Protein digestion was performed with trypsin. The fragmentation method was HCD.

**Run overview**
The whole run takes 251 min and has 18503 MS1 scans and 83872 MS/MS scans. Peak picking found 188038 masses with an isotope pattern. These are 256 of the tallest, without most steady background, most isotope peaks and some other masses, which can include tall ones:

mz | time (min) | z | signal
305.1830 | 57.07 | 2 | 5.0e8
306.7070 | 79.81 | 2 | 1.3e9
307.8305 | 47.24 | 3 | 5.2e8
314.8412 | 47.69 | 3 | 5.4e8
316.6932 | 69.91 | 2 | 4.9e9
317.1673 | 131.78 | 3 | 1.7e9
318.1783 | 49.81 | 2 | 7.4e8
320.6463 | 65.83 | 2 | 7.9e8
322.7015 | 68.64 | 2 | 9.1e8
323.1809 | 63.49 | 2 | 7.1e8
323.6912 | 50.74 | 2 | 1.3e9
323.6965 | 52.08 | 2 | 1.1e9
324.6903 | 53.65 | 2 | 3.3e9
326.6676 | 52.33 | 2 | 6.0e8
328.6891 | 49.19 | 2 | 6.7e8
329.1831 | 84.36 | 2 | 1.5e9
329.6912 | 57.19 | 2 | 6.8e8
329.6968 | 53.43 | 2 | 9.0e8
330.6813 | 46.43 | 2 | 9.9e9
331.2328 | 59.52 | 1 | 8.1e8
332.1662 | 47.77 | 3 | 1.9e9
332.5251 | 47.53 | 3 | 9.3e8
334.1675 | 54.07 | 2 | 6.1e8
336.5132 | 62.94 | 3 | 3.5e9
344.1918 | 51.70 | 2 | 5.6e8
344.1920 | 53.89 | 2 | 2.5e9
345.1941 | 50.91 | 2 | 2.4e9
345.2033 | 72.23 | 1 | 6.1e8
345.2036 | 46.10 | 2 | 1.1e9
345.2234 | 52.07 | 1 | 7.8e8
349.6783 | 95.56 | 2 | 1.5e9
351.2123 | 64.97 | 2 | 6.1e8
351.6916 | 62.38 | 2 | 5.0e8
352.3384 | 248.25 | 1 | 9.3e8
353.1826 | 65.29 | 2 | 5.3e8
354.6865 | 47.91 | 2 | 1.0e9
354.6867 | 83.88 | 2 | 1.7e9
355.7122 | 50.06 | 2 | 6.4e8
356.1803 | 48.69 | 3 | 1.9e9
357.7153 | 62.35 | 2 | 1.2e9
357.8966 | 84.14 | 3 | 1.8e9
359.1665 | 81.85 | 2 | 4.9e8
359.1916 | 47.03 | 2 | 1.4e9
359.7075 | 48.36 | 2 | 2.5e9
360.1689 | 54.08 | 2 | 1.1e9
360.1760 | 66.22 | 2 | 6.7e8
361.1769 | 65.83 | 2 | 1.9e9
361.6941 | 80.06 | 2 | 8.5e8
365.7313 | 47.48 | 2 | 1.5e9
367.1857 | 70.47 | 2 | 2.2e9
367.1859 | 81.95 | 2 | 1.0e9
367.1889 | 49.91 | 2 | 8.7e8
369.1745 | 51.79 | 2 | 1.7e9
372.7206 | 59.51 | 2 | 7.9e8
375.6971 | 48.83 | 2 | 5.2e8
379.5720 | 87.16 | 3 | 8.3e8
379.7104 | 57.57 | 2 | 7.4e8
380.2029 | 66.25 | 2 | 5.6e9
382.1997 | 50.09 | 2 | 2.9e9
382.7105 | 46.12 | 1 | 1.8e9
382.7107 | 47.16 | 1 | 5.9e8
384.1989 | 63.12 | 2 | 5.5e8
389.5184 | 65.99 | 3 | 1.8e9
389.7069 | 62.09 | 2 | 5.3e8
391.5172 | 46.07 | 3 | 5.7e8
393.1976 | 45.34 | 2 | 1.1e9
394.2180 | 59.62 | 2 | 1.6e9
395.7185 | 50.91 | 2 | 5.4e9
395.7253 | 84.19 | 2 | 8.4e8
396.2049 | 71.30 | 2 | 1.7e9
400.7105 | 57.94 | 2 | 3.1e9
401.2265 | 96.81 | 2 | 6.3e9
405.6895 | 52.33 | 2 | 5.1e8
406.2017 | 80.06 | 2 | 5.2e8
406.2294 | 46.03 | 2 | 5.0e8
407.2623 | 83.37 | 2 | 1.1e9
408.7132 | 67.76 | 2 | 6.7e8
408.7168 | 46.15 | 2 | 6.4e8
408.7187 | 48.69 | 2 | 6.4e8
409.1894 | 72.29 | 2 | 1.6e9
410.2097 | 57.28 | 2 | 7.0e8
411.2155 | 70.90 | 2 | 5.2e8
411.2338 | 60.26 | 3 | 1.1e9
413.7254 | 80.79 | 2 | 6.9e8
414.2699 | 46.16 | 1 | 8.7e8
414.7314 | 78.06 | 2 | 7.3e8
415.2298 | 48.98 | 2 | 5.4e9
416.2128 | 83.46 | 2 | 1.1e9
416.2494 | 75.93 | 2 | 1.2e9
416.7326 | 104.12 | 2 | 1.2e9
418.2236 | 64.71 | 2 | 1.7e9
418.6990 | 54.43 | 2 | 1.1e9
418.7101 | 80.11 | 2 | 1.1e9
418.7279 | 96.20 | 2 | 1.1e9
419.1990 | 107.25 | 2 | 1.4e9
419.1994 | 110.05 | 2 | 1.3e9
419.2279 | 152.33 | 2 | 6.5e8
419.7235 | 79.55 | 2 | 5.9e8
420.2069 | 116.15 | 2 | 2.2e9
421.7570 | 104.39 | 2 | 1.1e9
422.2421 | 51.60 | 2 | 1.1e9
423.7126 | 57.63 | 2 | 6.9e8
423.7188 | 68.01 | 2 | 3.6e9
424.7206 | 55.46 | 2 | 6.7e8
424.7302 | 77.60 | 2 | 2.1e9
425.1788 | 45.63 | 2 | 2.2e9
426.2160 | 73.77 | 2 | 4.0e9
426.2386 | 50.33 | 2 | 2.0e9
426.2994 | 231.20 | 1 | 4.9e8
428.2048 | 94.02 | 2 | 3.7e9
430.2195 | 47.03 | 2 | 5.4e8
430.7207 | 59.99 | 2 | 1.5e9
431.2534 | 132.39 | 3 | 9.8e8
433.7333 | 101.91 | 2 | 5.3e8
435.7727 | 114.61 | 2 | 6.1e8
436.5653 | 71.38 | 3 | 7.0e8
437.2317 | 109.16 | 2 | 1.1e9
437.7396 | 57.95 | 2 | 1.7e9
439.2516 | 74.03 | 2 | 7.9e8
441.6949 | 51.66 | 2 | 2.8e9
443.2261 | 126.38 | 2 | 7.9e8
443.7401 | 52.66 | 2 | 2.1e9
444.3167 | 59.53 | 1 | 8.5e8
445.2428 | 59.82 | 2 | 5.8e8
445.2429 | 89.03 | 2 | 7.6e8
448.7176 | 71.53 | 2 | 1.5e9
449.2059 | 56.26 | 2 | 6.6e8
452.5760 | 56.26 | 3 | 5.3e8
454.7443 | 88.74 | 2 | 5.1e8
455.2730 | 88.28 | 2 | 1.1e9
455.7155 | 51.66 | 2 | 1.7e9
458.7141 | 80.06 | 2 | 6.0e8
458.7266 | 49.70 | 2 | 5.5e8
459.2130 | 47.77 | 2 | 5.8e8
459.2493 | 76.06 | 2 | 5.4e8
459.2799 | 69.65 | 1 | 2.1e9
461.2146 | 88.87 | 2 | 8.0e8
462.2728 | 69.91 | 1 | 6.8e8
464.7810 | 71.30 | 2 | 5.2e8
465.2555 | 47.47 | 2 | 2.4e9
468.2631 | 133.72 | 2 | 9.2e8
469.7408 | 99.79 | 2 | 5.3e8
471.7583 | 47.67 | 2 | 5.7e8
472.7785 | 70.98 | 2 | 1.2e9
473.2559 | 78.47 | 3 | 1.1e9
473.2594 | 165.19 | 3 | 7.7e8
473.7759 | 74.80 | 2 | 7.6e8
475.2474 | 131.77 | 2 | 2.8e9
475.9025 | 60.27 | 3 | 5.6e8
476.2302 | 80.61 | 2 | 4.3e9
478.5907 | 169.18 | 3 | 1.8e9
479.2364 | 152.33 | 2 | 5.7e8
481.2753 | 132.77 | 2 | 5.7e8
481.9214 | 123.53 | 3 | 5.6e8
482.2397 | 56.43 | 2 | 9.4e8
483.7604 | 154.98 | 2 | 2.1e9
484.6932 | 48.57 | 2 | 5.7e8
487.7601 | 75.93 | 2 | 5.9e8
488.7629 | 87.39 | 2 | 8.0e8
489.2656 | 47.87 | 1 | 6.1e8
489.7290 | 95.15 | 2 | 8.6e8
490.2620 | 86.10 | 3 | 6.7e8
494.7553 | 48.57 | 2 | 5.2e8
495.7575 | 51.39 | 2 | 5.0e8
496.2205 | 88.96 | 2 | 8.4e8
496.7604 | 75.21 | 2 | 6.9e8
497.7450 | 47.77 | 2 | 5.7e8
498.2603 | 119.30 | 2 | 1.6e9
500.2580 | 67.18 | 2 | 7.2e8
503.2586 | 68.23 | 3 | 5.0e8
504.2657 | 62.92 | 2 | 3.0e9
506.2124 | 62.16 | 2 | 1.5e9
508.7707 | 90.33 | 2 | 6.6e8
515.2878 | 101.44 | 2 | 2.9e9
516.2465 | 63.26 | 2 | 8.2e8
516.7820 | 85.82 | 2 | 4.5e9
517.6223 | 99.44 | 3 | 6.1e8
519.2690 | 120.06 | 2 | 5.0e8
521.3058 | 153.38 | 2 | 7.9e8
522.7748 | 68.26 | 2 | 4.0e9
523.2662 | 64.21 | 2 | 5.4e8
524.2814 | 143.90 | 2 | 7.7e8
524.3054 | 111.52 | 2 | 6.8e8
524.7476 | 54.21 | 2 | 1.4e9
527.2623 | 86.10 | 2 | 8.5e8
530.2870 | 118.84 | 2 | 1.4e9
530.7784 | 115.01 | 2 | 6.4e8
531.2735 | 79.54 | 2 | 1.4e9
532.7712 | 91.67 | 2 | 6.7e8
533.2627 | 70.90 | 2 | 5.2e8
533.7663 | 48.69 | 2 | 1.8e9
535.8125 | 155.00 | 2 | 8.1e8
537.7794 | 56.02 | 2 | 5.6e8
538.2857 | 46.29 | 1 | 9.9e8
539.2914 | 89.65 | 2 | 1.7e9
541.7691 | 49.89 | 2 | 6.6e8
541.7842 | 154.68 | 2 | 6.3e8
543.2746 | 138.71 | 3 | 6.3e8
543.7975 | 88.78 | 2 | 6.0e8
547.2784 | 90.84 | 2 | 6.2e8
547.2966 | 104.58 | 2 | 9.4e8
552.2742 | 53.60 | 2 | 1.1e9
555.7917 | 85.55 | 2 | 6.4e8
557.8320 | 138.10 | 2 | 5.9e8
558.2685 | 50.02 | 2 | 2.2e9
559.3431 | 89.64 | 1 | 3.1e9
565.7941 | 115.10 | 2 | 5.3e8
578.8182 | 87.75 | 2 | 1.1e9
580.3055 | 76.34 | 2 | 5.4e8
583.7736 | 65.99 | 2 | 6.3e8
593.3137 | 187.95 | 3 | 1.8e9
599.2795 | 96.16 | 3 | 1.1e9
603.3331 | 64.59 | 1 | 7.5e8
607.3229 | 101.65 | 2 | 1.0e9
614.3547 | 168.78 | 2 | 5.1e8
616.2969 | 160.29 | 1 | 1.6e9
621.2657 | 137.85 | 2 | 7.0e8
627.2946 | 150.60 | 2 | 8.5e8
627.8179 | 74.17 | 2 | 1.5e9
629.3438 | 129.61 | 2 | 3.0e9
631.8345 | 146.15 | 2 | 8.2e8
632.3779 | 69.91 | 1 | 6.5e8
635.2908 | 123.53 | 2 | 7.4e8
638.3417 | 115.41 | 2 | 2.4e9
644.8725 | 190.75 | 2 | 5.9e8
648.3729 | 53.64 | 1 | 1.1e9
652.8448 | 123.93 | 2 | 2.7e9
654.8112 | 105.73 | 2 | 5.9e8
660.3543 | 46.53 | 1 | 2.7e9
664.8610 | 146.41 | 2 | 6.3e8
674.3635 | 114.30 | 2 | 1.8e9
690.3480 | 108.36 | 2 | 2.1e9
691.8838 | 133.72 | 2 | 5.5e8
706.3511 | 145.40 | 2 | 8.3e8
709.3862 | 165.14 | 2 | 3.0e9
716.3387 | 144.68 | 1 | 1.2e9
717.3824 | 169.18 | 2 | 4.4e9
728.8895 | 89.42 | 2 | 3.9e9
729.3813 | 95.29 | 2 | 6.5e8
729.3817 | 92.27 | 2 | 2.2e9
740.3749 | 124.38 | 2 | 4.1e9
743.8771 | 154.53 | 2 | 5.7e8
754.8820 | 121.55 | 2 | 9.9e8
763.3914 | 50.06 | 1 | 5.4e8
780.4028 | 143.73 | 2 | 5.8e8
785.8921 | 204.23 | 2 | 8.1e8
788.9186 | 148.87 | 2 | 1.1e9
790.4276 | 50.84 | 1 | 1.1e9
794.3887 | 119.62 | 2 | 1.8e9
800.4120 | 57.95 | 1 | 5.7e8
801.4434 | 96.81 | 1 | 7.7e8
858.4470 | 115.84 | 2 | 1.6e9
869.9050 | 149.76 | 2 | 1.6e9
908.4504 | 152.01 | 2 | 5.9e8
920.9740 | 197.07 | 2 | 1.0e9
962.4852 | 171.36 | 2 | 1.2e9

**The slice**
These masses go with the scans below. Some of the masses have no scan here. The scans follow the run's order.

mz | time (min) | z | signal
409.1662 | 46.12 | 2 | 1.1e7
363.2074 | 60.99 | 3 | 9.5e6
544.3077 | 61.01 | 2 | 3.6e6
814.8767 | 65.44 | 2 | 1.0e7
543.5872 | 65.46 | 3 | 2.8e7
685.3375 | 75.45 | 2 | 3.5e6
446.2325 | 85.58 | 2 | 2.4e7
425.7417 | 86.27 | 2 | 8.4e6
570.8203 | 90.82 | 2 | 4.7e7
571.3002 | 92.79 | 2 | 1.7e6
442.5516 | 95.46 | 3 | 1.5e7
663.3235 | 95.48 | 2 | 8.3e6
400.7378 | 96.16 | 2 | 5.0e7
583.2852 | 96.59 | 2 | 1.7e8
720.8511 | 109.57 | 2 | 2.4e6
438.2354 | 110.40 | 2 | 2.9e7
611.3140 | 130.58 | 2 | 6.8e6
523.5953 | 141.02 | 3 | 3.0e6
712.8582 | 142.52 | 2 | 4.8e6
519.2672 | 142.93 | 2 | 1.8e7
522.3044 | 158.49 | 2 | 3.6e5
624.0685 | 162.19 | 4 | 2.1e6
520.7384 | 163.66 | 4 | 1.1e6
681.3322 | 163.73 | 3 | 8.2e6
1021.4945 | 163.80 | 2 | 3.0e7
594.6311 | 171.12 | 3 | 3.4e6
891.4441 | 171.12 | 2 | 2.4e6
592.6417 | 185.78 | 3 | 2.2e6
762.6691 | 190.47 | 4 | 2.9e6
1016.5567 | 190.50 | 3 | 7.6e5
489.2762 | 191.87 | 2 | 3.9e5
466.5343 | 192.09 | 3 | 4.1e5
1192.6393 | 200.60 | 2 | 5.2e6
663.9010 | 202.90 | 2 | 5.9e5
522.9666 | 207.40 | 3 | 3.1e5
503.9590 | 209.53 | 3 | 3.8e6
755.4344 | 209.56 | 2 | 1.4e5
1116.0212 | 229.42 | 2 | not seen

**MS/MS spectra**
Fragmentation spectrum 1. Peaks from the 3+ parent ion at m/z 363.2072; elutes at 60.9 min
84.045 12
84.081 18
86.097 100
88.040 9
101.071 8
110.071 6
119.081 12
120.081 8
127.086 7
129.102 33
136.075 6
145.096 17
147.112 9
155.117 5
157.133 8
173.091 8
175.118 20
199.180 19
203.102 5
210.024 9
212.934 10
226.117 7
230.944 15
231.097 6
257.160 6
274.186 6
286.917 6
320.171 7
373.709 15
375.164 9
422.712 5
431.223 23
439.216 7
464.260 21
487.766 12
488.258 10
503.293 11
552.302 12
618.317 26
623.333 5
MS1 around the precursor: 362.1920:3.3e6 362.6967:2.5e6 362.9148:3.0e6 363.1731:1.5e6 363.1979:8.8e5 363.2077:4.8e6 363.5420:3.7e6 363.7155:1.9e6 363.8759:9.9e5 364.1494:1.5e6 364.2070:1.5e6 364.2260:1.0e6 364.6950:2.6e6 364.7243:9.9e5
Peak labels:
ion	m/z
y1+	175.118
y2+	274.186
y4+	503.293
y5+	618.317
y6++	373.709
y7++	431.223
y8++	487.766
y2-NH3+	257.160
y7-NH3++	422.712
a2+	199.180
imm(Q-NH3)	84.045
imm(K-NH3)	84.081
imm(L/I)	86.097
imm(D)	88.040
imm(Q)	101.071
Matches: {"LIDKDTQVR": "99%"}

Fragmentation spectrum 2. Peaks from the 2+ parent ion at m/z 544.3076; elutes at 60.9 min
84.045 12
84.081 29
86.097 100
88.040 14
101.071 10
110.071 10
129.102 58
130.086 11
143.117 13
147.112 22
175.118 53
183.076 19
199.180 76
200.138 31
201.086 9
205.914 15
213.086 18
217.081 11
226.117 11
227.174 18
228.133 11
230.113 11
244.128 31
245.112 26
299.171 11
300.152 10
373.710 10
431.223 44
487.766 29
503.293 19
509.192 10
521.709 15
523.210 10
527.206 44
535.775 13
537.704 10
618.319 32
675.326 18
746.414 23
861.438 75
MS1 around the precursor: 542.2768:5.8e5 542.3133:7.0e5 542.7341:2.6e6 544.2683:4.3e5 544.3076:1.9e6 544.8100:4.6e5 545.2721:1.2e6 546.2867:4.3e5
The same neutral mass as scan 1, in a different charge state and at about the same time. Recurring here: that scan's y1+, y4+, y5+, y6++, y7++ and y8++.
Peak labels:
ion	m/z
y1+	175.118
y4+	503.293
y5+	618.319
y6+	746.414
y6++	373.710
y7+	861.438
y7++	431.223
y8++	487.766
b2+	227.174
a2+	199.180
internal QV-CO	200.138
internal DT	217.081
internal QV	228.133
internal TQ	230.113
internal DK	244.128
imm(Q-NH3)	84.045
imm(K-NH3)	84.081
imm(L/I)	86.097
imm(D)	88.040
imm(Q)	101.071
Matches: {"LIDKDTQVR": "99%"}

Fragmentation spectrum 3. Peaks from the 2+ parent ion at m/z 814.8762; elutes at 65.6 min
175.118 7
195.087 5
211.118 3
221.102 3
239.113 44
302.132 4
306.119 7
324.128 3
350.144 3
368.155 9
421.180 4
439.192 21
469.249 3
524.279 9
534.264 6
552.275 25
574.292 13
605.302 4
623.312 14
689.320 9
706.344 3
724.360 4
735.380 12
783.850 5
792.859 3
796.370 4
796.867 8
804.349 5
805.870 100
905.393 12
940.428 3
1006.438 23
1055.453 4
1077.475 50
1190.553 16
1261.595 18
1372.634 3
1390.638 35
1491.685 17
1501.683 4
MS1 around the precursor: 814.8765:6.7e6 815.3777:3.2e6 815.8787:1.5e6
Peak labels:
ion	m/z
y1+	175.118
y5+	574.292
y6+	689.320
y7+	804.349
y8+	905.393
y9+	1006.438
y10+	1077.475
y11+	1190.553
y12+	1261.595
y13+	1390.638
y14+	1491.685
b2+	239.113
b3+	368.155
b4+	439.192
b5+	552.275
b6+	623.312
b7+	724.360
b9+	940.428
b10+	1055.453
y13-H2O+	1372.634
b2-H2O+	221.102
b3-H2O+	350.144
b4-H2O+	421.180
b5-H2O+	534.264
b6-H2O+	605.302
b7-H2O+	706.344
a2+	211.118
a5+	524.279
prec-H2O++	805.870
internal TEA	302.132
Matches: {"HTEAIATTDDQAAER": "99%"}

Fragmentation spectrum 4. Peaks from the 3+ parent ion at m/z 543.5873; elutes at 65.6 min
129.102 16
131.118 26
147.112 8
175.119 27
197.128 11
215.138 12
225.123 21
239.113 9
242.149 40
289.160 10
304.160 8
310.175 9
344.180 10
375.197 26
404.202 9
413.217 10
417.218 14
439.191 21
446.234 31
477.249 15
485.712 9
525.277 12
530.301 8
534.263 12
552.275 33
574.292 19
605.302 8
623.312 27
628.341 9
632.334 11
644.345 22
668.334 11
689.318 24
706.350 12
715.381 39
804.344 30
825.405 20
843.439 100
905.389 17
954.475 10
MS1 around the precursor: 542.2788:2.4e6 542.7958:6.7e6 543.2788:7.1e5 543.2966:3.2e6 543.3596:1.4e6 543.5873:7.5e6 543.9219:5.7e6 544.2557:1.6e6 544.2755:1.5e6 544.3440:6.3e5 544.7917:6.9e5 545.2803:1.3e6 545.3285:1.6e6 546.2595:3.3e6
Same neutral mass as scan 3, in a different charge state and at about the same time. Recurring here: that scan's b4+, b5+, b6+, y1+, y5+, y6+, y7+ and y8+.
Peak labels:
ion	m/z
y1+	175.119
y2+	304.160
y3+	375.197
y4+	446.234
y5+	574.292
y6+	689.318
y7+	804.344
y8+	905.389
b2+	239.113
b4+	439.191
b5+	552.275
b6+	623.312
b8+	825.405
b5-H2O+	534.263
b6-H2O+	605.302
b7-H2O+	706.350
b8-H2O++	404.202
Matches: {"HTEAIATTDDQAAER": "99%"}
Probably mixed in: LQQANLQNR [z=2] - b2+ 242.149, y2+ 289.160, y3+ 417.218, y4+ 530.301, y5+ 644.345, y6+ 715.381, y7+ 843.439

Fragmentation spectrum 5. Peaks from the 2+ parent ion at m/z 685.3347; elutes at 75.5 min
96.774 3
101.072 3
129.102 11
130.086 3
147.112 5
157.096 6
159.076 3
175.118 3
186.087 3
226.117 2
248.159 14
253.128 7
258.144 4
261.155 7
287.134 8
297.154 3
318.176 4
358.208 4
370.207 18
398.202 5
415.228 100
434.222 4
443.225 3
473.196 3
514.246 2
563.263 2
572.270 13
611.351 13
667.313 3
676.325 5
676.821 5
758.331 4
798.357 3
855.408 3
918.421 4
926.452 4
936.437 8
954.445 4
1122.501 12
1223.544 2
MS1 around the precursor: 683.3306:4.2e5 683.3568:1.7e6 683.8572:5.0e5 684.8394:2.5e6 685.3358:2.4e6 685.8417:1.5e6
Peak labels:
ion	m/z
y1+	147.112
y2+	248.159
y4+	434.222
b8+	936.437
b10+	1122.501
b11+	1223.544
y1-H2O+	129.102
y1-NH3+	130.086
b8-H2O+	918.421
prec-H2O++	676.325
prec-NH3++	676.821
Matches: {"RTEIASYDADTK": "90%"}

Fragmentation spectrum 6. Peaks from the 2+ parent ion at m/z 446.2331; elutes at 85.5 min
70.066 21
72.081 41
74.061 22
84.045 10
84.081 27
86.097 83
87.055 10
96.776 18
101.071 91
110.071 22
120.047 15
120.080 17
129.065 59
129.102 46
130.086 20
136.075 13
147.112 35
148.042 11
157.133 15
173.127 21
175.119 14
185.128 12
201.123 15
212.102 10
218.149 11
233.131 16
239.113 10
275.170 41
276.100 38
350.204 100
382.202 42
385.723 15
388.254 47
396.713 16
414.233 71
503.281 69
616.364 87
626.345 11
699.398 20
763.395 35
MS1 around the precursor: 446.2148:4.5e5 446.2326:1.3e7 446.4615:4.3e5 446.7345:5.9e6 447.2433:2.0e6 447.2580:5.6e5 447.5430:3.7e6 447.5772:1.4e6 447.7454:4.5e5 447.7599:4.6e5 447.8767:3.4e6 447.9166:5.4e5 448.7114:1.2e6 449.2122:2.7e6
Peak labels:
ion	m/z
y1+	147.112
y2+	218.149
y3+	275.170
y4+	388.254
y5+	503.281
y6+	616.364
y7+	763.395
y7++	382.202
b2+	129.065
b3+	276.100
y1-H2O+	129.102
y1-NH3+	130.086
y2-NH3+	201.123
y7-CH4SO+	699.398
y7-CH4SO++	350.204
b3-CH4SO+	212.102
a2+	101.071
prec-CH4SO++	414.233
imm(K-NH3)	84.081
imm(L/I)	86.097
Matches: {"GAM[Oxidation]IDIGAK": "99%"}

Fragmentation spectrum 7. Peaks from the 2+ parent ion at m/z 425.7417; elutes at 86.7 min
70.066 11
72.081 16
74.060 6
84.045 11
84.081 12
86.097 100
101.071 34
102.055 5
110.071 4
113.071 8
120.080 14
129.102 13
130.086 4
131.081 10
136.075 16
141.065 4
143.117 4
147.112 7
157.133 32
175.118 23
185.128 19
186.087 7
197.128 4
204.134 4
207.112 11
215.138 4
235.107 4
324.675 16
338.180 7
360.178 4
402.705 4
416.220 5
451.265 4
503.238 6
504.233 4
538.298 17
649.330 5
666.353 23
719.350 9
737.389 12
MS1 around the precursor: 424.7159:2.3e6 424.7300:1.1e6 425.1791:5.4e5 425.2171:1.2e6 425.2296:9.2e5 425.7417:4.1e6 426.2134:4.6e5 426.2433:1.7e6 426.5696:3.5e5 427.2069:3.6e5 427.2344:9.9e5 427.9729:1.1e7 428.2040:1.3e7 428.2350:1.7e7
Peak labels:
ion	m/z
y1+	175.118
y2+	338.180
y3+	451.265
y4+	538.298
y5+	666.353
y6+	737.389
b2+	185.128
y5-NH3+	649.330
y5-H2O++	324.675
a2+	157.133
imm(Q-NH3)	84.045
imm(L/I)	86.097
imm(Q)	101.071
imm(Y)	136.075
Matches: {"LAQSLYR": "99%"}

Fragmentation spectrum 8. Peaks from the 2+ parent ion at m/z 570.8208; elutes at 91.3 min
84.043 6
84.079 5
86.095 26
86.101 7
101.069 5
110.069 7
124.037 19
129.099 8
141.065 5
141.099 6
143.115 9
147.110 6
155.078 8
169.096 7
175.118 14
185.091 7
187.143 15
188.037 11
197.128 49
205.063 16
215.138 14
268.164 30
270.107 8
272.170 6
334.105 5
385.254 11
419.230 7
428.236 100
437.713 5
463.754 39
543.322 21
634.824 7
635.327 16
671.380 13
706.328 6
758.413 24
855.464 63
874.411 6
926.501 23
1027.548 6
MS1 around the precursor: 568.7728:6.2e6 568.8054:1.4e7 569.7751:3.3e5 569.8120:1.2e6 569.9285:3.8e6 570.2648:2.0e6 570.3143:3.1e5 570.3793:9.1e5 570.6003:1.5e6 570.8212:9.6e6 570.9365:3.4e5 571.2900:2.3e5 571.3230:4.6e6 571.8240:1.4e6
Peak labels:
ion	m/z
y1+	175.118
y3+	385.254
y5+	543.322
y6+	671.380
y7+	758.413
y8+	855.464
y8++	428.236
y9+	926.501
y9++	463.754
y10+	1027.548
b2+	215.138
y8-H2O++	419.230
b2-H2O+	197.128
b3-H2O+	268.164
a2+	187.143
internal AP	169.096
internal PS	185.091
imm(Q-NH3)	84.043
imm(L/I)	86.095
imm(Q)	101.069
Matches: {"LTAPSQGTPIR": "99%"}

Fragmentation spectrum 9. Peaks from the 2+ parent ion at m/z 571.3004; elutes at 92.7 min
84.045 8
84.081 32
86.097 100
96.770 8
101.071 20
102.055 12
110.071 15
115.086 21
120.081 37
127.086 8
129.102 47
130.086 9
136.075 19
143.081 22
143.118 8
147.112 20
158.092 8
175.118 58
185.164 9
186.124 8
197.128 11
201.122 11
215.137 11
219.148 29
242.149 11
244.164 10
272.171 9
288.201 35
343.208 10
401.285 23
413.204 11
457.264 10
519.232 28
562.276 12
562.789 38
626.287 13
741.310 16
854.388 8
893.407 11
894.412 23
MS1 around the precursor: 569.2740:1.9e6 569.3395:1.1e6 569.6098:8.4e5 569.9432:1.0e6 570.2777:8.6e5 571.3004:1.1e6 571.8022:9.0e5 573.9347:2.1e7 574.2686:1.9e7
Peak labels:
ion	m/z
y1+	175.118
y2+	288.201
y3+	401.285
b5+	626.287
b6+	741.310
b7+	854.388
y1-NH3+	158.092
prec-NH3++	562.789
imm(E-H2O)	84.045
imm(L/I)	86.097
imm(Q)	101.071
imm(E)	102.055
Matches: {"REQPDDLLR": "99%"}

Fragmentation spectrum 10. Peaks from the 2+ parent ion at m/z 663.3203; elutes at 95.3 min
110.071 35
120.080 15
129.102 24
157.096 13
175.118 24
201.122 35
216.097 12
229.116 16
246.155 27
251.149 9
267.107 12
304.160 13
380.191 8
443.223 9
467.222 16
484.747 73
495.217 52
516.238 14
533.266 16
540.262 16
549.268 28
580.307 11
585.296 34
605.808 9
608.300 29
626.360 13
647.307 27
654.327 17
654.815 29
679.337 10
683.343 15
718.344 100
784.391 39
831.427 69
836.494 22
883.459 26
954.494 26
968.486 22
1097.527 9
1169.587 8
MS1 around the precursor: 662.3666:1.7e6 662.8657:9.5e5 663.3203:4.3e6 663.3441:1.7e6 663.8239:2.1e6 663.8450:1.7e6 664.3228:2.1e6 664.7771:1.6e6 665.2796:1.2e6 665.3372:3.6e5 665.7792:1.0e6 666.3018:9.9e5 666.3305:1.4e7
Peak labels:
ion	m/z
y1+	175.118
y2+	246.155
y5+	533.266
y6+	647.307
y7+	718.344
y8+	831.427
y9+	968.486
y9++	484.747
y10+	1097.527
y10++	549.268
y11++	605.808
b2+	229.116
b4+	495.217
b5+	608.300
b6+	679.337
y5-NH3+	516.238
y10-H2O++	540.262
b9-H2O++	467.222
a2+	201.122
a5+	580.307
prec-NH3++	654.815
internal NT	216.097
internal HL	251.149
internal EH	267.107
internal IEH	380.191
imm(H)	110.071
Matches: {"DIEHLANTGEAR": "90%"}
Probably mixed in: GVSQAVTHIEER [z=2] - b2+ 157.096, y2+ 304.160, b5+ 443.223, y5+ 683.343, y6+ 784.391, y7+ 883.459, y8+ 954.494, y10+ 1169.587

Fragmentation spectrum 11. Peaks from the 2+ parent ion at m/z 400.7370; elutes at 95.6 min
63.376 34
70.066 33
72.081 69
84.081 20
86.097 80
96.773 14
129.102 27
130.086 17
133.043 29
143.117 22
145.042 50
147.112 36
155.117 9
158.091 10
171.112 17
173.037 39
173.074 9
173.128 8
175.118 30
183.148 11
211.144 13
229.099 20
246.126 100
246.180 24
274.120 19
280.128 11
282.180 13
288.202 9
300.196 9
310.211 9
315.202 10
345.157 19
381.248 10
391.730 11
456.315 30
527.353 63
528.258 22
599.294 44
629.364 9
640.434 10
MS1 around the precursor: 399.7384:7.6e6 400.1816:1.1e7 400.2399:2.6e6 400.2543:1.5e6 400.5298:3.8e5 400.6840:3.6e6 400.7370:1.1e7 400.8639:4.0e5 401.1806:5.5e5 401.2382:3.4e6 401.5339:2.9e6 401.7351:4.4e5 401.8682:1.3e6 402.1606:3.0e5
Peak labels:
ion	m/z
y1+	147.112
y2+	246.180
y4+	456.315
y5+	527.353
y6+	640.434
b2+	274.120
b3+	345.157
y1-H2O+	129.102
y1-NH3+	130.086
a1+	133.043
a2+	246.126
prec-H2O++	391.730
internal PI-CO	183.148
internal PI	211.144
internal LAP	282.180
internal PIV	310.211
internal APIV	381.248
imm(P)	70.066
imm(V)	72.081
imm(K-NH3)	84.081
imm(L/I)	86.097
Matches: {"C[Carbamidomethyl]LAPIVK": "98%"}

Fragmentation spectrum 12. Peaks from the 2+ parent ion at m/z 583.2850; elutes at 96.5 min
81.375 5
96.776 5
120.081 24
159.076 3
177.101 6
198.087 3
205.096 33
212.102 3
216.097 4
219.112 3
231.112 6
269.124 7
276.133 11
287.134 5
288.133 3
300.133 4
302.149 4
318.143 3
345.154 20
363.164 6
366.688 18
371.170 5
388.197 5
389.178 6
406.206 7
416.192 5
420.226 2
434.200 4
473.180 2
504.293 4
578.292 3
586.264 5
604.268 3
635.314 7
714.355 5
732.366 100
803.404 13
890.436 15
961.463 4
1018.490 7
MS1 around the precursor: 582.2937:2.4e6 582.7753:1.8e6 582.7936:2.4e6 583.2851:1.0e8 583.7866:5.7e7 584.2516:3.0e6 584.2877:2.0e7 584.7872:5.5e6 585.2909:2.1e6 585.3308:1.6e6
Peak labels:
ion	m/z
y3+	420.226
y5+	578.292
y6+	635.314
y7+	732.366
y7++	366.688
y8+	803.404
y9+	890.436
y10+	961.463
y11+	1018.490
b2+	205.096
b3+	276.133
b4+	363.164
b5+	434.200
y7-H2O+	714.355
b4-H2O+	345.154
b5-H2O+	416.192
a2+	177.101
a5+	406.206
internal AS	159.076
internal GAS-H2O	198.087
internal PGG	212.102
internal GAS	216.097
internal GASA	287.134
internal PGGTC[Carbamidomethyl]	473.180
internal PGGTC[Carbamidomethyl]L	586.264
imm(F)	120.081
Matches: {"FGASAPGGTC[Carbamidomethyl]LK": "99%"}

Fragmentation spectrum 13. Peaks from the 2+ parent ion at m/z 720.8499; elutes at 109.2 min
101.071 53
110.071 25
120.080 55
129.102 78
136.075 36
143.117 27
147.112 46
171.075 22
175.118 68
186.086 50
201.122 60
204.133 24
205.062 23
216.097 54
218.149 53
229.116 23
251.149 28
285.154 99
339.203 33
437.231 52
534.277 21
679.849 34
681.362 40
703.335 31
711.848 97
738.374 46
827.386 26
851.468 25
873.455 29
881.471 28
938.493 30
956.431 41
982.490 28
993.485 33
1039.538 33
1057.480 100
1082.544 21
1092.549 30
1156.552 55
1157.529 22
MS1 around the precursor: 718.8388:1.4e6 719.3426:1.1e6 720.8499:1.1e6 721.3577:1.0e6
Peak labels:
ion	m/z
y1+	147.112
y2+	218.149
y7+	827.386
y8+	956.431
y9+	1057.480
y10+	1156.552
b2+	186.086
b3+	285.154
y1-H2O+	129.102
y2-NH3+	201.122
y9-CH4SO+	993.485
y10-CH4SO+	1092.549
a1+	101.071
prec-H2O++	711.848
imm(Y)	136.075
Matches: {"QGVVTEEM[Oxidation]AYVAK": "90%"}

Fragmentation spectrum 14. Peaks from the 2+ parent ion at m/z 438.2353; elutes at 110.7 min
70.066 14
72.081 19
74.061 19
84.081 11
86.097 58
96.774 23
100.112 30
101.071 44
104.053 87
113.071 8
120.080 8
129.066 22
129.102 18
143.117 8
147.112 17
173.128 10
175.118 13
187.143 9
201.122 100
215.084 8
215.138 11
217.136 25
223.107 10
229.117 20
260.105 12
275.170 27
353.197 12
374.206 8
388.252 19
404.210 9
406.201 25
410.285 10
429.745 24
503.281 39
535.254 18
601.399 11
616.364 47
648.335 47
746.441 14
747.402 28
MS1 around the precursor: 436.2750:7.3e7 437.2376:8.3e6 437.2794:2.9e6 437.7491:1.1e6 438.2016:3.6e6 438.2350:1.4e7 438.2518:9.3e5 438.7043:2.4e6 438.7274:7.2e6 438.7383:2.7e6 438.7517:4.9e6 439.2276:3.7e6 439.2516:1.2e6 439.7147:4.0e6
Relative to scan 6, this peptide measures about 16.00 Da lighter. Recurring here: scan 6's b2+, y1+, y3+, y4+, y5+ and y6+. Moved by the same mass, divided by the ion's charge: that scan's b3+ to 260.105, y7+ to 747.402, y7++ to 374.206.
Peak labels:
ion	m/z
y1+	147.112
y3+	275.170
y4+	388.252
y5+	503.281
y6+	616.364
y7+	747.402
y7++	374.206
b2+	129.066
b3+	260.105
y1-H2O+	129.102
y2-NH3+	201.122
a2+	101.071
internal ID	229.117
imm(K-NH3)	84.081
imm(L/I)	86.097
imm(M)	104.053
Matches: {"GAMIDIGAK": "99%"}

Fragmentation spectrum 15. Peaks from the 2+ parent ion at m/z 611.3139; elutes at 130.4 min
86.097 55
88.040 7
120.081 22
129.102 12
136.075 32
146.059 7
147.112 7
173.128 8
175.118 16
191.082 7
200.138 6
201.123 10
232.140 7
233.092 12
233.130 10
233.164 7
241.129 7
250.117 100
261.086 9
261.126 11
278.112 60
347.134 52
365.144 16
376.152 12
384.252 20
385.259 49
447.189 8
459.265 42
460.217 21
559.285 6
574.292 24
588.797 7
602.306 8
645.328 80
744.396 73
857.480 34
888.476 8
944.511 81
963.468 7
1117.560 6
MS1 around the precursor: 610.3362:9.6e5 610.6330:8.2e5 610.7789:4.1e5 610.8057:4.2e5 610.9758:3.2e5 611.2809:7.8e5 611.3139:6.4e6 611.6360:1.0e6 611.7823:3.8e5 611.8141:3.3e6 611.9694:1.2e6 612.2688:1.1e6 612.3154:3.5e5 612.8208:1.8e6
Peak labels:
ion	m/z
y1+	175.118
y2+	232.140
y5+	459.265
y6+	574.292
y7+	645.328
y8+	744.396
y9+	857.480
y10+	944.511
b2+	278.112
b3+	365.144
b2-NH3+	261.086
b3-H2O+	347.134
b4-H2O+	460.217
b5-H2O+	559.285
a2+	250.117
prec-H2O++	602.306
internal SL-CO	173.128
internal SL	201.123
imm(L/I)	86.097
imm(D)	88.040
imm(Y)	136.075
Matches: {"NYSLVADGGIGR": "99%"}

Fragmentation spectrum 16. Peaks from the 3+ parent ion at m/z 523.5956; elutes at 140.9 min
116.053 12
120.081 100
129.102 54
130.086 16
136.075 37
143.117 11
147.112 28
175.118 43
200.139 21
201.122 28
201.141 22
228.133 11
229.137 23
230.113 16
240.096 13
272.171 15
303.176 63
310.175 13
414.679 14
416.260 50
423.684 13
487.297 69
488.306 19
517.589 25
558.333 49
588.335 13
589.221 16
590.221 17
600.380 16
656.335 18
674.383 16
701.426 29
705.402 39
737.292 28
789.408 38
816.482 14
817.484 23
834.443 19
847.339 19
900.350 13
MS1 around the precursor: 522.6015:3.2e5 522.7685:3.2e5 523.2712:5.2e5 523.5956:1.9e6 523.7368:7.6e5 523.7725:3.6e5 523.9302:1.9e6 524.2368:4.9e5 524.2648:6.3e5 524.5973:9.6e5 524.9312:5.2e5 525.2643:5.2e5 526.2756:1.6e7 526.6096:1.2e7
Peak labels:
ion	m/z
y1+	175.118
y3+	303.176
y4+	416.260
y5+	487.297
y6+	558.333
y7+	705.402
y8+	834.443
y12++	656.335
b2-H2O+	240.096
b5-H2O+	589.221
b7-NH3+	847.339
b7-H2O++	423.684
a2+	230.113
prec-H2O+++	517.589
imm(F)	120.081
Matches: {"QEFSDKEFAAIGAR": "99%"}

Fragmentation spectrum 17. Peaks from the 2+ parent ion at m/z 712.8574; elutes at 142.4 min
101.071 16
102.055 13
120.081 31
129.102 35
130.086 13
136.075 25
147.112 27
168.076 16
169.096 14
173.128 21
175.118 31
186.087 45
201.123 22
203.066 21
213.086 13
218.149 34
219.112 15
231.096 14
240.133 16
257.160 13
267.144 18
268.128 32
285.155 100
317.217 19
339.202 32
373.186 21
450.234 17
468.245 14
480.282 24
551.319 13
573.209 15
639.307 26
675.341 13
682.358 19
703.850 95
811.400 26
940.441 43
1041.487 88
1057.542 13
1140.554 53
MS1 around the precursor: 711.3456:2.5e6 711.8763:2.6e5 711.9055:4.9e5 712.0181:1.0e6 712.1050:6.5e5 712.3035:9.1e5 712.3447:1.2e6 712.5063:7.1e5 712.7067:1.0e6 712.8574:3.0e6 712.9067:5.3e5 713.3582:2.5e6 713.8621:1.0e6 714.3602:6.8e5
Compared with scan 13, the neutral mass is about 15.99 Da lighter. The peaks in common include scan 13's b2+, b3+, y1+ and y2+. Shifted by that mass: that scan's y7+ to 811.400, y8+ to 940.441, y9+ to 1041.487, y10+ to 1140.554.
Peak labels:
ion	m/z
y1+	147.112
y2+	218.149
y3+	317.217
y4+	480.282
y5+	551.319
y6+	682.358
y7+	811.400
y8+	940.441
y9+	1041.487
y10+	1140.554
b2+	186.087
b3+	285.155
y1-H2O+	129.102
y1-NH3+	130.086
y2-NH3+	201.123
b2-H2O+	168.076
b3-H2O+	267.144
b3-NH3+	268.128
b5-NH3+	468.245
a1+	101.071
a3+	257.160
prec-H2O++	703.850
internal TE-H2O	213.086
internal TE	231.096
imm(E)	102.055
imm(Y)	136.075
Matches: {"QGVVTEEMAYVAK": "99%"}

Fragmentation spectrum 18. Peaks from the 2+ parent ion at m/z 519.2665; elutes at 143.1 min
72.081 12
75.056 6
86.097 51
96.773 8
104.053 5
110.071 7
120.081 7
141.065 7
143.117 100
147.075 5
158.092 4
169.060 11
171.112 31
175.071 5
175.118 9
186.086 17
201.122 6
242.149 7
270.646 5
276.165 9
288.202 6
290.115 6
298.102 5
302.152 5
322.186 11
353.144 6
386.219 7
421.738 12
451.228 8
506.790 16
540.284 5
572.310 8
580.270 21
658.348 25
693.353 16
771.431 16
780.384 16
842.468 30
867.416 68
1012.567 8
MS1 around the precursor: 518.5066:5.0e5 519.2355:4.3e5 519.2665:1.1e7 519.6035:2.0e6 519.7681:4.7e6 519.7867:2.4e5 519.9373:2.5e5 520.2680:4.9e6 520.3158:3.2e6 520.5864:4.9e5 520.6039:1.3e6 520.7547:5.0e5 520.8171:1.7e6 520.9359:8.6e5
Peak labels:
ion	m/z
y1+	175.118
y2+	322.186
y3+	451.228
y4+	580.270
y5+	693.353
y6+	780.384
y7+	867.416
b2+	171.112
y1-NH3+	158.092
a2+	143.117
internal SS-CO	147.075
internal SS	175.071
internal IS	201.122
imm(L/I)	86.097
imm(F)	120.081
Matches: {"GISSLEEFR": "99%"}

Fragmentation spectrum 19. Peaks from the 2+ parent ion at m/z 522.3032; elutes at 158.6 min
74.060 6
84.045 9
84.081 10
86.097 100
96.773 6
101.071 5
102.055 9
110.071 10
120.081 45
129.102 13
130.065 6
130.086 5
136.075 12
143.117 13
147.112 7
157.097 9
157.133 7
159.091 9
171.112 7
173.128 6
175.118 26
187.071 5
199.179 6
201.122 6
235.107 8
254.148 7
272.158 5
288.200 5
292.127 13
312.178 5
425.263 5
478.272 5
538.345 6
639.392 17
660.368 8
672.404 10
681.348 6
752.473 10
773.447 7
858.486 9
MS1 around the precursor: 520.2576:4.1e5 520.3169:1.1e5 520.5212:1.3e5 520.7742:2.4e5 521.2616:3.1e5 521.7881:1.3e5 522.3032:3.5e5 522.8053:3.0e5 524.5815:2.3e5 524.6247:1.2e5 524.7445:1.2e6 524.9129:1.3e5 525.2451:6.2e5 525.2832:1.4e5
Peak labels:
ion	m/z
y1+	175.118
y2+	312.178
y3+	425.263
y4+	538.345
y5+	639.392
y6+	752.473
b3+	292.127
imm(T)	74.060
imm(L/I)	86.097
imm(H)	110.071
imm(F)	120.081
Matches: {"SGFLTLIHR": "99%"}

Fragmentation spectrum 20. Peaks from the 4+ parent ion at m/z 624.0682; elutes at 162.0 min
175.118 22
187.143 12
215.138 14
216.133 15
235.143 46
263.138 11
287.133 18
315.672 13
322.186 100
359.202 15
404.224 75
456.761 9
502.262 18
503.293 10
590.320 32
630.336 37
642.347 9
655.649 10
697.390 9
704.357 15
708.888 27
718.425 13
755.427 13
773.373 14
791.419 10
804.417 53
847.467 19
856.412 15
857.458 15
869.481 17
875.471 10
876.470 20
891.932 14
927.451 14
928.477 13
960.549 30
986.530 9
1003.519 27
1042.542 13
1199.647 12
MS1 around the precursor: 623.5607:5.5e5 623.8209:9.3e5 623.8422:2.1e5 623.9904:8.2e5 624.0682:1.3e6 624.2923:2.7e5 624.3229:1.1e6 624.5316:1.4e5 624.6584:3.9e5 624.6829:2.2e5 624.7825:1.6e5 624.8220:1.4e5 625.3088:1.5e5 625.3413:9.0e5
Peak labels:
ion	m/z
y1+	175.118
y8+	869.481
y16++	856.412
y17++	891.932
y18++	927.451
b2+	215.138
y6-H2O+	697.390
a2+	187.143
Matches: {"LTFFQAAGPDGHQHNPGDLVNVR isolated at M+3": "90%"}

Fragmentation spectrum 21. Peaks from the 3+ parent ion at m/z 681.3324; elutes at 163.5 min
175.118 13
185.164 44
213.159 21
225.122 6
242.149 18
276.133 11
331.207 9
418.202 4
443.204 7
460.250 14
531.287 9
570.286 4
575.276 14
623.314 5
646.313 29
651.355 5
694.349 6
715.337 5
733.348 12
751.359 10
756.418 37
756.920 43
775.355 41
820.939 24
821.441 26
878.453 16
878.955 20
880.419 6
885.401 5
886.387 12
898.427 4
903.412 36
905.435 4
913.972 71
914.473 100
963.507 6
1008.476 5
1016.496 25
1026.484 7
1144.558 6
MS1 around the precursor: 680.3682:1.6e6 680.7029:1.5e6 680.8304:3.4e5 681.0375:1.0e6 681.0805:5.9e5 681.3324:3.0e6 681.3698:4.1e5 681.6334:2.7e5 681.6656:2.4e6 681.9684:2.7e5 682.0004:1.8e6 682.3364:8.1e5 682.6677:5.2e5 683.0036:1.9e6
Peak labels:
ion	m/z
y1+	175.118
y3+	331.207
y4+	460.250
y5+	575.276
y6+	646.313
y7+	775.355
y8+	903.412
y9+	1016.496
y10+	1144.558
b2+	242.149
b7+	751.359
b8+	898.427
b9+	1026.484
y8-H2O+	885.401
y8-NH3+	886.387
y8-H2O++	443.204
b2-NH3+	225.122
b6-H2O+	570.286
b7-H2O+	733.348
b8-H2O+	880.419
b9-H2O+	1008.476
Matches: {"LQTASSYFQLQEADEGVR": "99%"}

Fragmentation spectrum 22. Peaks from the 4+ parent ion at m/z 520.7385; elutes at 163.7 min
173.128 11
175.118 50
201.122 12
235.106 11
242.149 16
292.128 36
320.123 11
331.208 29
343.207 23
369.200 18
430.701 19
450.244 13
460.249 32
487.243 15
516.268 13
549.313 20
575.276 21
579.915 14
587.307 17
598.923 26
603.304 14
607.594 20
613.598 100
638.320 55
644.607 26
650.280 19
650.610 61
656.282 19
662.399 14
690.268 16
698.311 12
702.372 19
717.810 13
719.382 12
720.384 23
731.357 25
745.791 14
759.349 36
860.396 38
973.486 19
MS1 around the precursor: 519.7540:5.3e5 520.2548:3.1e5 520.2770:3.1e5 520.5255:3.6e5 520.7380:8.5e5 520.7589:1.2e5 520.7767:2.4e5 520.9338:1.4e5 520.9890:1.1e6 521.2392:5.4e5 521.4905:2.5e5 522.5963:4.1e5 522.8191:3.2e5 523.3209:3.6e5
Peak labels:
ion	m/z
y1+	175.118
y3+	331.208
y4+	460.249
y5+	575.276
b2+	242.149
y11-H2O++	656.282
Matches: {"LQTASSYFQLQEADEGVR + a potassium ion in place of a proton (+37.956 Da) (site open)": "40%"}

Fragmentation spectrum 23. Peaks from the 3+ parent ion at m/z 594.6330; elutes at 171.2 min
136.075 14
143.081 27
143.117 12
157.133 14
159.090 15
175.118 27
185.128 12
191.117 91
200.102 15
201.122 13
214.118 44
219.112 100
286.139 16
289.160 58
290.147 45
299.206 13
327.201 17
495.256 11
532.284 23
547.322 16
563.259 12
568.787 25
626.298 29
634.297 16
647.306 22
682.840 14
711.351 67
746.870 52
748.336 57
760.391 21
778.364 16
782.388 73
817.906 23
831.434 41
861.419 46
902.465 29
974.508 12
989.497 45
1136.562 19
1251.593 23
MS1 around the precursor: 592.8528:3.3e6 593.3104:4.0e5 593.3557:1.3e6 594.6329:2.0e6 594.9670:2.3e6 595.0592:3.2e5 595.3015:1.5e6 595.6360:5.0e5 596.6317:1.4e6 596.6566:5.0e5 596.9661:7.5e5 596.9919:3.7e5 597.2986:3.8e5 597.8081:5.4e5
Peak labels:
ion	m/z
y1+	175.118
y2+	289.160
y4+	532.284
y5+	647.306
y6+	760.391
y7+	831.434
y8+	902.465
y9+	989.497
y9++	495.256
y10+	1136.562
y10++	568.787
y11+	1251.593
y11++	626.298
y12++	682.840
y13++	711.351
y14++	746.870
y15++	782.388
y16++	817.906
b2+	219.112
b3+	290.147
a2+	191.117
internal AA	143.081
internal AL-CO	157.133
internal AL	185.128
internal AAG	200.102
internal AAA	214.118
internal GLD	286.139
Matches: {"FAAAGLDFSAALDKDNR": "99%"}

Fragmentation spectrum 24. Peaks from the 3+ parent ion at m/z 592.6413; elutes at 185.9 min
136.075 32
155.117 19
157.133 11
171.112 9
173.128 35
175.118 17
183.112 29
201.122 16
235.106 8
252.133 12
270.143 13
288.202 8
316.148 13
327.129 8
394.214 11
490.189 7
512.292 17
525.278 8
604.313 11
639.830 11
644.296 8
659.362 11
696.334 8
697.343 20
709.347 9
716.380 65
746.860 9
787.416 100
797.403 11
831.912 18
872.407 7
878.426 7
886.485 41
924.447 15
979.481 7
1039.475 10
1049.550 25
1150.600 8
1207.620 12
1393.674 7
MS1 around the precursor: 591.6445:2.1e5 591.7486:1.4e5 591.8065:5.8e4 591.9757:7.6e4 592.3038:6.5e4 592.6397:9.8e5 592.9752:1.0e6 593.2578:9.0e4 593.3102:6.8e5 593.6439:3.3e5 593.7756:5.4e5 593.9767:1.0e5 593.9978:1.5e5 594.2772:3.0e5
Peak labels:
ion	m/z
y1+	175.118
y2+	288.202
y7+	878.426
y8+	979.481
y12++	746.860
y14++	831.912
b2+	171.112
Matches: {"IGLFTQHTAEEFNIR": "90%"}

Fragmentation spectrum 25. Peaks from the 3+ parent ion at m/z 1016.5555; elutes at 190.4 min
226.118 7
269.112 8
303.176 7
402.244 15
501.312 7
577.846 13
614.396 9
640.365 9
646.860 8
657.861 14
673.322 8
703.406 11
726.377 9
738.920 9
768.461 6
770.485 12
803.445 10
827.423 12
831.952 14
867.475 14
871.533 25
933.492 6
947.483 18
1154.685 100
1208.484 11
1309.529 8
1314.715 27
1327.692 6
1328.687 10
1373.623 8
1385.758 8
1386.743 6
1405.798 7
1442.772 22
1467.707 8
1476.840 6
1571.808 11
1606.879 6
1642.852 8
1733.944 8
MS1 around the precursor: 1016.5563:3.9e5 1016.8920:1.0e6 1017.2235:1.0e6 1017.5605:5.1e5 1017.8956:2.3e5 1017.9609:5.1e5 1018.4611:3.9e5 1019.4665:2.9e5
Peak labels:
ion	m/z
y2+	303.176
y3+	402.244
y4+	501.312
y5+	614.396
y7+	770.485
y8+	871.533
y11+	1154.685
y11++	577.846
y12+	1314.715
y12++	657.861
y13+	1385.758
y14+	1442.772
y15+	1571.808
y16+	1642.852
b6+	640.365
b7+	768.461
b13++	646.860
b14+	1405.798
b14++	703.406
b15+	1476.840
b15++	738.920
b16++	803.445
b17++	831.952
b18+	1733.944
b18++	867.475
b19++	947.483
b2-H2O+	226.118
Matches: {"DKPVSLKPAVDAALAEGAC[Carbamidomethyl]PSVTGVLVVQR": "99%"}

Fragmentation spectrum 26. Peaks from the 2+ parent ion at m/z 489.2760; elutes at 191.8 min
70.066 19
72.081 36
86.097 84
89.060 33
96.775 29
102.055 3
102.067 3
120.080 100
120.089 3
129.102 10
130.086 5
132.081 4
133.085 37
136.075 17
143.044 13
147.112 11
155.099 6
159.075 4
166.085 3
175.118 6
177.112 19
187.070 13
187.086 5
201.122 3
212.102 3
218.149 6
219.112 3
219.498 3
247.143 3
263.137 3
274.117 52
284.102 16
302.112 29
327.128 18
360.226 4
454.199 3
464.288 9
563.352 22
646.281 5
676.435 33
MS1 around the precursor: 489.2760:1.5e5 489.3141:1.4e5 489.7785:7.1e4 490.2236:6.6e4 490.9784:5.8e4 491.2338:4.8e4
Peak labels:
ion	m/z
y1+	147.112
y2+	218.149
y4+	464.288
y5+	563.352
y6+	676.435
b2+	302.112
y1-H2O+	129.102
y1-NH3+	130.086
y2-NH3+	201.122
b2-H2O+	284.102
a2+	274.117
internal VF	247.143
internal IVF	360.226
imm(V)	72.081
imm(L/I)	86.097
imm(F)	120.080
Matches: {"DWIVFVAK": "99%"}

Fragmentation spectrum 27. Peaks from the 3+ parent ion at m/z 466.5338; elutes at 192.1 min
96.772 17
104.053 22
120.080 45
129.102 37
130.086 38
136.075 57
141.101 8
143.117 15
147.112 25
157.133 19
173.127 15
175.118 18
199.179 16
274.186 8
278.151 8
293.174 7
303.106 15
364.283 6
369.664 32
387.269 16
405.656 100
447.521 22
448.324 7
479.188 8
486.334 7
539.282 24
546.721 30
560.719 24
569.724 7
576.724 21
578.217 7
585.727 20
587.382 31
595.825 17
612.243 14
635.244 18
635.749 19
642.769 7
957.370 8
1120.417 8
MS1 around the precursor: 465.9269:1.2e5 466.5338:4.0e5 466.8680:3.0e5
Peak labels:
ion	m/z
y1+	147.112
y2+	278.151
y9++	585.727
b9+	957.370
y1-H2O+	129.102
y1-NH3+	130.086
y9-H2O++	576.724
imm(M)	104.053
imm(F)	120.080
imm(Y)	136.075
Matches: {"GGLFNAPDFYMK, carrying a calcium ion in place of two protons (+37.947 Da) at an undetermined site": "40%"}

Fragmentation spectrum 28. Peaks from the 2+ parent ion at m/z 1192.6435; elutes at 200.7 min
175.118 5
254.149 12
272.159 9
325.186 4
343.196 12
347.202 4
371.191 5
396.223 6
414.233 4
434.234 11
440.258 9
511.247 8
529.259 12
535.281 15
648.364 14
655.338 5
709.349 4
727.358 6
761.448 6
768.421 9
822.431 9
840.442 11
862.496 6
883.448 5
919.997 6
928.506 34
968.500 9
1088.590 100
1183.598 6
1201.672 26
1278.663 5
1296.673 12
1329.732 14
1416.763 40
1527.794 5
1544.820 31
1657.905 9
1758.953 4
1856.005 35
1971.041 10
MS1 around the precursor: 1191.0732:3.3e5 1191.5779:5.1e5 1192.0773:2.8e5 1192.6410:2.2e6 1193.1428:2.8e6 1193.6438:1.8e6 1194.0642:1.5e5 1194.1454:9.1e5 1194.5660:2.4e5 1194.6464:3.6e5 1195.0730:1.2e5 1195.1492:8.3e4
Peak labels:
ion	m/z
y1+	175.118
y3+	347.202
y4+	434.234
y5+	535.281
y6+	648.364
y7+	761.448
y8+	862.496
y10+	1088.590
y11+	1201.672
y12+	1329.732
y13+	1416.763
y14+	1544.820
y15+	1657.905
y16+	1758.953
y17+	1856.005
y17++	928.506
y18+	1971.041
b3+	272.159
b4+	343.196
b5+	414.233
b6+	529.259
b8+	727.358
b9+	840.442
b10+	968.500
b12+	1183.598
b13+	1296.673
y14-NH3+	1527.794
y17-NH3++	919.997
b3-H2O+	254.149
b4-H2O+	325.186
b5-H2O+	396.223
b6-H2O+	511.247
b8-H2O+	709.349
b9-H2O+	822.431
b13-H2O+	1278.663
internal IAAD	371.191
internal PTLQSQ	655.338
Matches: {"ASIAADPTLQSQLPETLLTSTAR": "90%"}

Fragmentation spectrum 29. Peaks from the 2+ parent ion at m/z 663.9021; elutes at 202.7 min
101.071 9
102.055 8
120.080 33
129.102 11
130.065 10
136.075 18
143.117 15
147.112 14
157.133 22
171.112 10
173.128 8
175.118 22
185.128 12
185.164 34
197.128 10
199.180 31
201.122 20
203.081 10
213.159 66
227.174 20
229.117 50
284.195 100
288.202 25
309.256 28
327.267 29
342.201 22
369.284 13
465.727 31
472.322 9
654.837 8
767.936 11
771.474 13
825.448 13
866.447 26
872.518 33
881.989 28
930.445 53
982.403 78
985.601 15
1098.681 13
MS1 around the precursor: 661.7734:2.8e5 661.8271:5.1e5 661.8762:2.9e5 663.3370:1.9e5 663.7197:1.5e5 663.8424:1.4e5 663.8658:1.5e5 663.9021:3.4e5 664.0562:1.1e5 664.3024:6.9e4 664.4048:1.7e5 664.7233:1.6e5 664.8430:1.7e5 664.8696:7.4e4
Peak labels:
ion	m/z
y1+	147.112
y8+	872.518
y9+	985.601
y10+	1098.681
b2+	229.117
b3+	342.201
y1-H2O+	129.102
a2+	201.122
imm(Q)	101.071
imm(E)	102.055
Matches: {"VELLGQNLLSLK": "90%"}

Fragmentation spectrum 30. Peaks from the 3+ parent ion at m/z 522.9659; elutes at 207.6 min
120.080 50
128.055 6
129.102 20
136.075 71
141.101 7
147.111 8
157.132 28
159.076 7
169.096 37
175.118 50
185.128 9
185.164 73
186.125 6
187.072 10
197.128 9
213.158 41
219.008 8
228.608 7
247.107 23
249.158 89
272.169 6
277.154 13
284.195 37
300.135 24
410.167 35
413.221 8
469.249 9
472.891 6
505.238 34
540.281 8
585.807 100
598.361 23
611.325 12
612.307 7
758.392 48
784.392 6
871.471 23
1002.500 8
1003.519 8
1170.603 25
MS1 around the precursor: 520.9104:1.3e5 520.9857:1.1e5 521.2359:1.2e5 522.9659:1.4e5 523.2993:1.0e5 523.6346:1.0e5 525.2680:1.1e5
Peak labels:
ion	m/z
y1+	147.111
y4+	469.249
y5+	540.281
y6+	611.325
y7+	758.392
y8+	871.471
y9+	1002.500
y11+	1170.603
y11++	585.807
b2+	213.158
b3+	284.195
y1-H2O+	129.102
a2+	185.164
internal PA-CO	141.101
internal LA-CO	157.132
internal PA	169.096
internal LA	185.128
internal PAM	300.135
internal IPAM	413.221
imm(F)	120.080
Matches: {"VLAIPAMLFAAGH[Carbamidomethyl]AK": "70%"}

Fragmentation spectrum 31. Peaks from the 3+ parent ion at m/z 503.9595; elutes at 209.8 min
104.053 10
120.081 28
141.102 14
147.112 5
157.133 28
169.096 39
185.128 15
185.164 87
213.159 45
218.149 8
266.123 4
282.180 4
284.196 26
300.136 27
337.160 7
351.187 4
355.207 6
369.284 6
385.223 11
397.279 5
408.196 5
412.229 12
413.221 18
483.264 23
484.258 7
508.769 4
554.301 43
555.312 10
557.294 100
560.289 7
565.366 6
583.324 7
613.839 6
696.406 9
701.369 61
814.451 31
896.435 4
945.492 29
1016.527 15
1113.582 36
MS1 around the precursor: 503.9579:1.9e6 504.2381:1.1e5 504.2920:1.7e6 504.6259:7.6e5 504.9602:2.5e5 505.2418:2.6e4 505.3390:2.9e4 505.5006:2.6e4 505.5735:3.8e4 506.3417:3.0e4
Peak labels:
ion	m/z
y1+	147.112
y2+	218.149
y3+	355.207
y4+	412.229
y5+	483.264
y6+	554.301
y7+	701.369
y7++	351.187
y8+	814.451
y9+	945.492
y10+	1016.527
y10++	508.769
y11+	1113.582
y11++	557.294
y12++	613.839
b2+	213.159
b3+	284.196
b4+	397.279
b6+	565.366
b7+	696.406
a2+	185.164
a4+	369.284
internal PA-CO	141.102
internal LA-CO	157.133
internal PA	169.096
internal LA	185.128
internal AGH	266.123
internal AIP	282.180
internal PAM	300.136
internal AAGH	337.160
internal IPAM	413.221
internal PAMLF	560.289
imm(M)	104.053
imm(F)	120.081
Matches: {"VLAIPAMLFAAGHAK": "99%"}

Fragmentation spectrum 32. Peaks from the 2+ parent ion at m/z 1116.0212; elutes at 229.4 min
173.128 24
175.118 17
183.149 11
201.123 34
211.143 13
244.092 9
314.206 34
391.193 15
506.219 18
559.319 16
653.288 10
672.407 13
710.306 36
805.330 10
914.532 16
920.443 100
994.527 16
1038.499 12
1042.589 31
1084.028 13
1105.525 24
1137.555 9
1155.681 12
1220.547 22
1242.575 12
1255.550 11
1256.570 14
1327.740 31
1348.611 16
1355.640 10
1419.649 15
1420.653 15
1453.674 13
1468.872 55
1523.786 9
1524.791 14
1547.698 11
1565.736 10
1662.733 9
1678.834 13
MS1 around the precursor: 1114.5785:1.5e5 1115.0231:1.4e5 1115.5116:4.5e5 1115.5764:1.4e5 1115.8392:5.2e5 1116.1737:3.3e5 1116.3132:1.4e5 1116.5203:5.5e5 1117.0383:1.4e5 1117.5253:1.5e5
Peak labels:
ion	m/z
y1+	175.118
y9+	1038.499
y12+	1355.640
b5+	506.219
prec-CH4SO++	1084.028
Matches: {"YPTSGELQSMVAFLEQGAM[Oxidation]R": "90%"}

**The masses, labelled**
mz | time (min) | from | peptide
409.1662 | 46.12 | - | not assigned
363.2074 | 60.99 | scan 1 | LIDKDTQVR
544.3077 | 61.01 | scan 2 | LIDKDTQVR
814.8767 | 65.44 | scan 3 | HTEAIATTDDQAAER
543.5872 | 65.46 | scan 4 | HTEAIATTDDQAAER
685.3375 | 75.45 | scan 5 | RTEIASYDADTK
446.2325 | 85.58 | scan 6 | GAM[Oxidation]IDIGAK
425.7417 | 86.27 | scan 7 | LAQSLYR
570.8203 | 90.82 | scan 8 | LTAPSQGTPIR
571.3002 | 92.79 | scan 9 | REQPDDLLR
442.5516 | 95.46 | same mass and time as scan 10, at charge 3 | DIEHLANTGEAR
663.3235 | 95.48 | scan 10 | DIEHLANTGEAR
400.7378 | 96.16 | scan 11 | C[Carbamidomethyl]LAPIVK
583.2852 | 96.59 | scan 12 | FGASAPGGTC[Carbamidomethyl]LK
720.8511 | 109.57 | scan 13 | QGVVTEEM[Oxidation]AYVAK
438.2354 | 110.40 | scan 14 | GAMIDIGAK
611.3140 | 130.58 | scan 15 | NYSLVADGGIGR
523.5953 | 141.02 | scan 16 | QEFSDKEFAAIGAR
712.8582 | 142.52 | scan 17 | QGVVTEEMAYVAK
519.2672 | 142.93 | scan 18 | GISSLEEFR
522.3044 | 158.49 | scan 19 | SGFLTLIHR
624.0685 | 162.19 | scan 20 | LTFFQAAGPDGHQHNPGDLVNVR isolated at M+3
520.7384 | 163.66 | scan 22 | LQTASSYFQLQEADEGVR with a potassium ion in place of a proton (+37.956 Da) (unlocalised) (only a guess)
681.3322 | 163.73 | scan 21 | LQTASSYFQLQEADEGVR
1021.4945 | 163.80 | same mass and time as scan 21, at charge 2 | LQTASSYFQLQEADEGVR
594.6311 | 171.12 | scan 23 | FAAAGLDFSAALDKDNR
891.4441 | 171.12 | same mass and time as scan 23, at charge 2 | FAAAGLDFSAALDKDNR
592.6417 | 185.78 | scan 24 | IGLFTQHTAEEFNIR
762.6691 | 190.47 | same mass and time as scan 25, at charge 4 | DKPVSLKPAVDAALAEGAC[Carbamidomethyl]PSVTGVLVVQR
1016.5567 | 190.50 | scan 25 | DKPVSLKPAVDAALAEGAC[Carbamidomethyl]PSVTGVLVVQR
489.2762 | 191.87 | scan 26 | DWIVFVAK
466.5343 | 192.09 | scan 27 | GGLFNAPDFYMK with a calcium ion in place of two protons (+37.947 Da); the site is not settled (only a guess)
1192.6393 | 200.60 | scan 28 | ASIAADPTLQSQLPETLLTSTAR
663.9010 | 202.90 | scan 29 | VELLGQNLLSLK
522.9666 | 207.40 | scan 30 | VLAIPAMLFAAGH[Carbamidomethyl]AK (uncertain)
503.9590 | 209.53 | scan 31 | VLAIPAMLFAAGHAK
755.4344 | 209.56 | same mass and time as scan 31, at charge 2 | VLAIPAMLFAAGHAK
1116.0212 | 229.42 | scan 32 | YPTSGELQSMVAFLEQGAM[Oxidation]R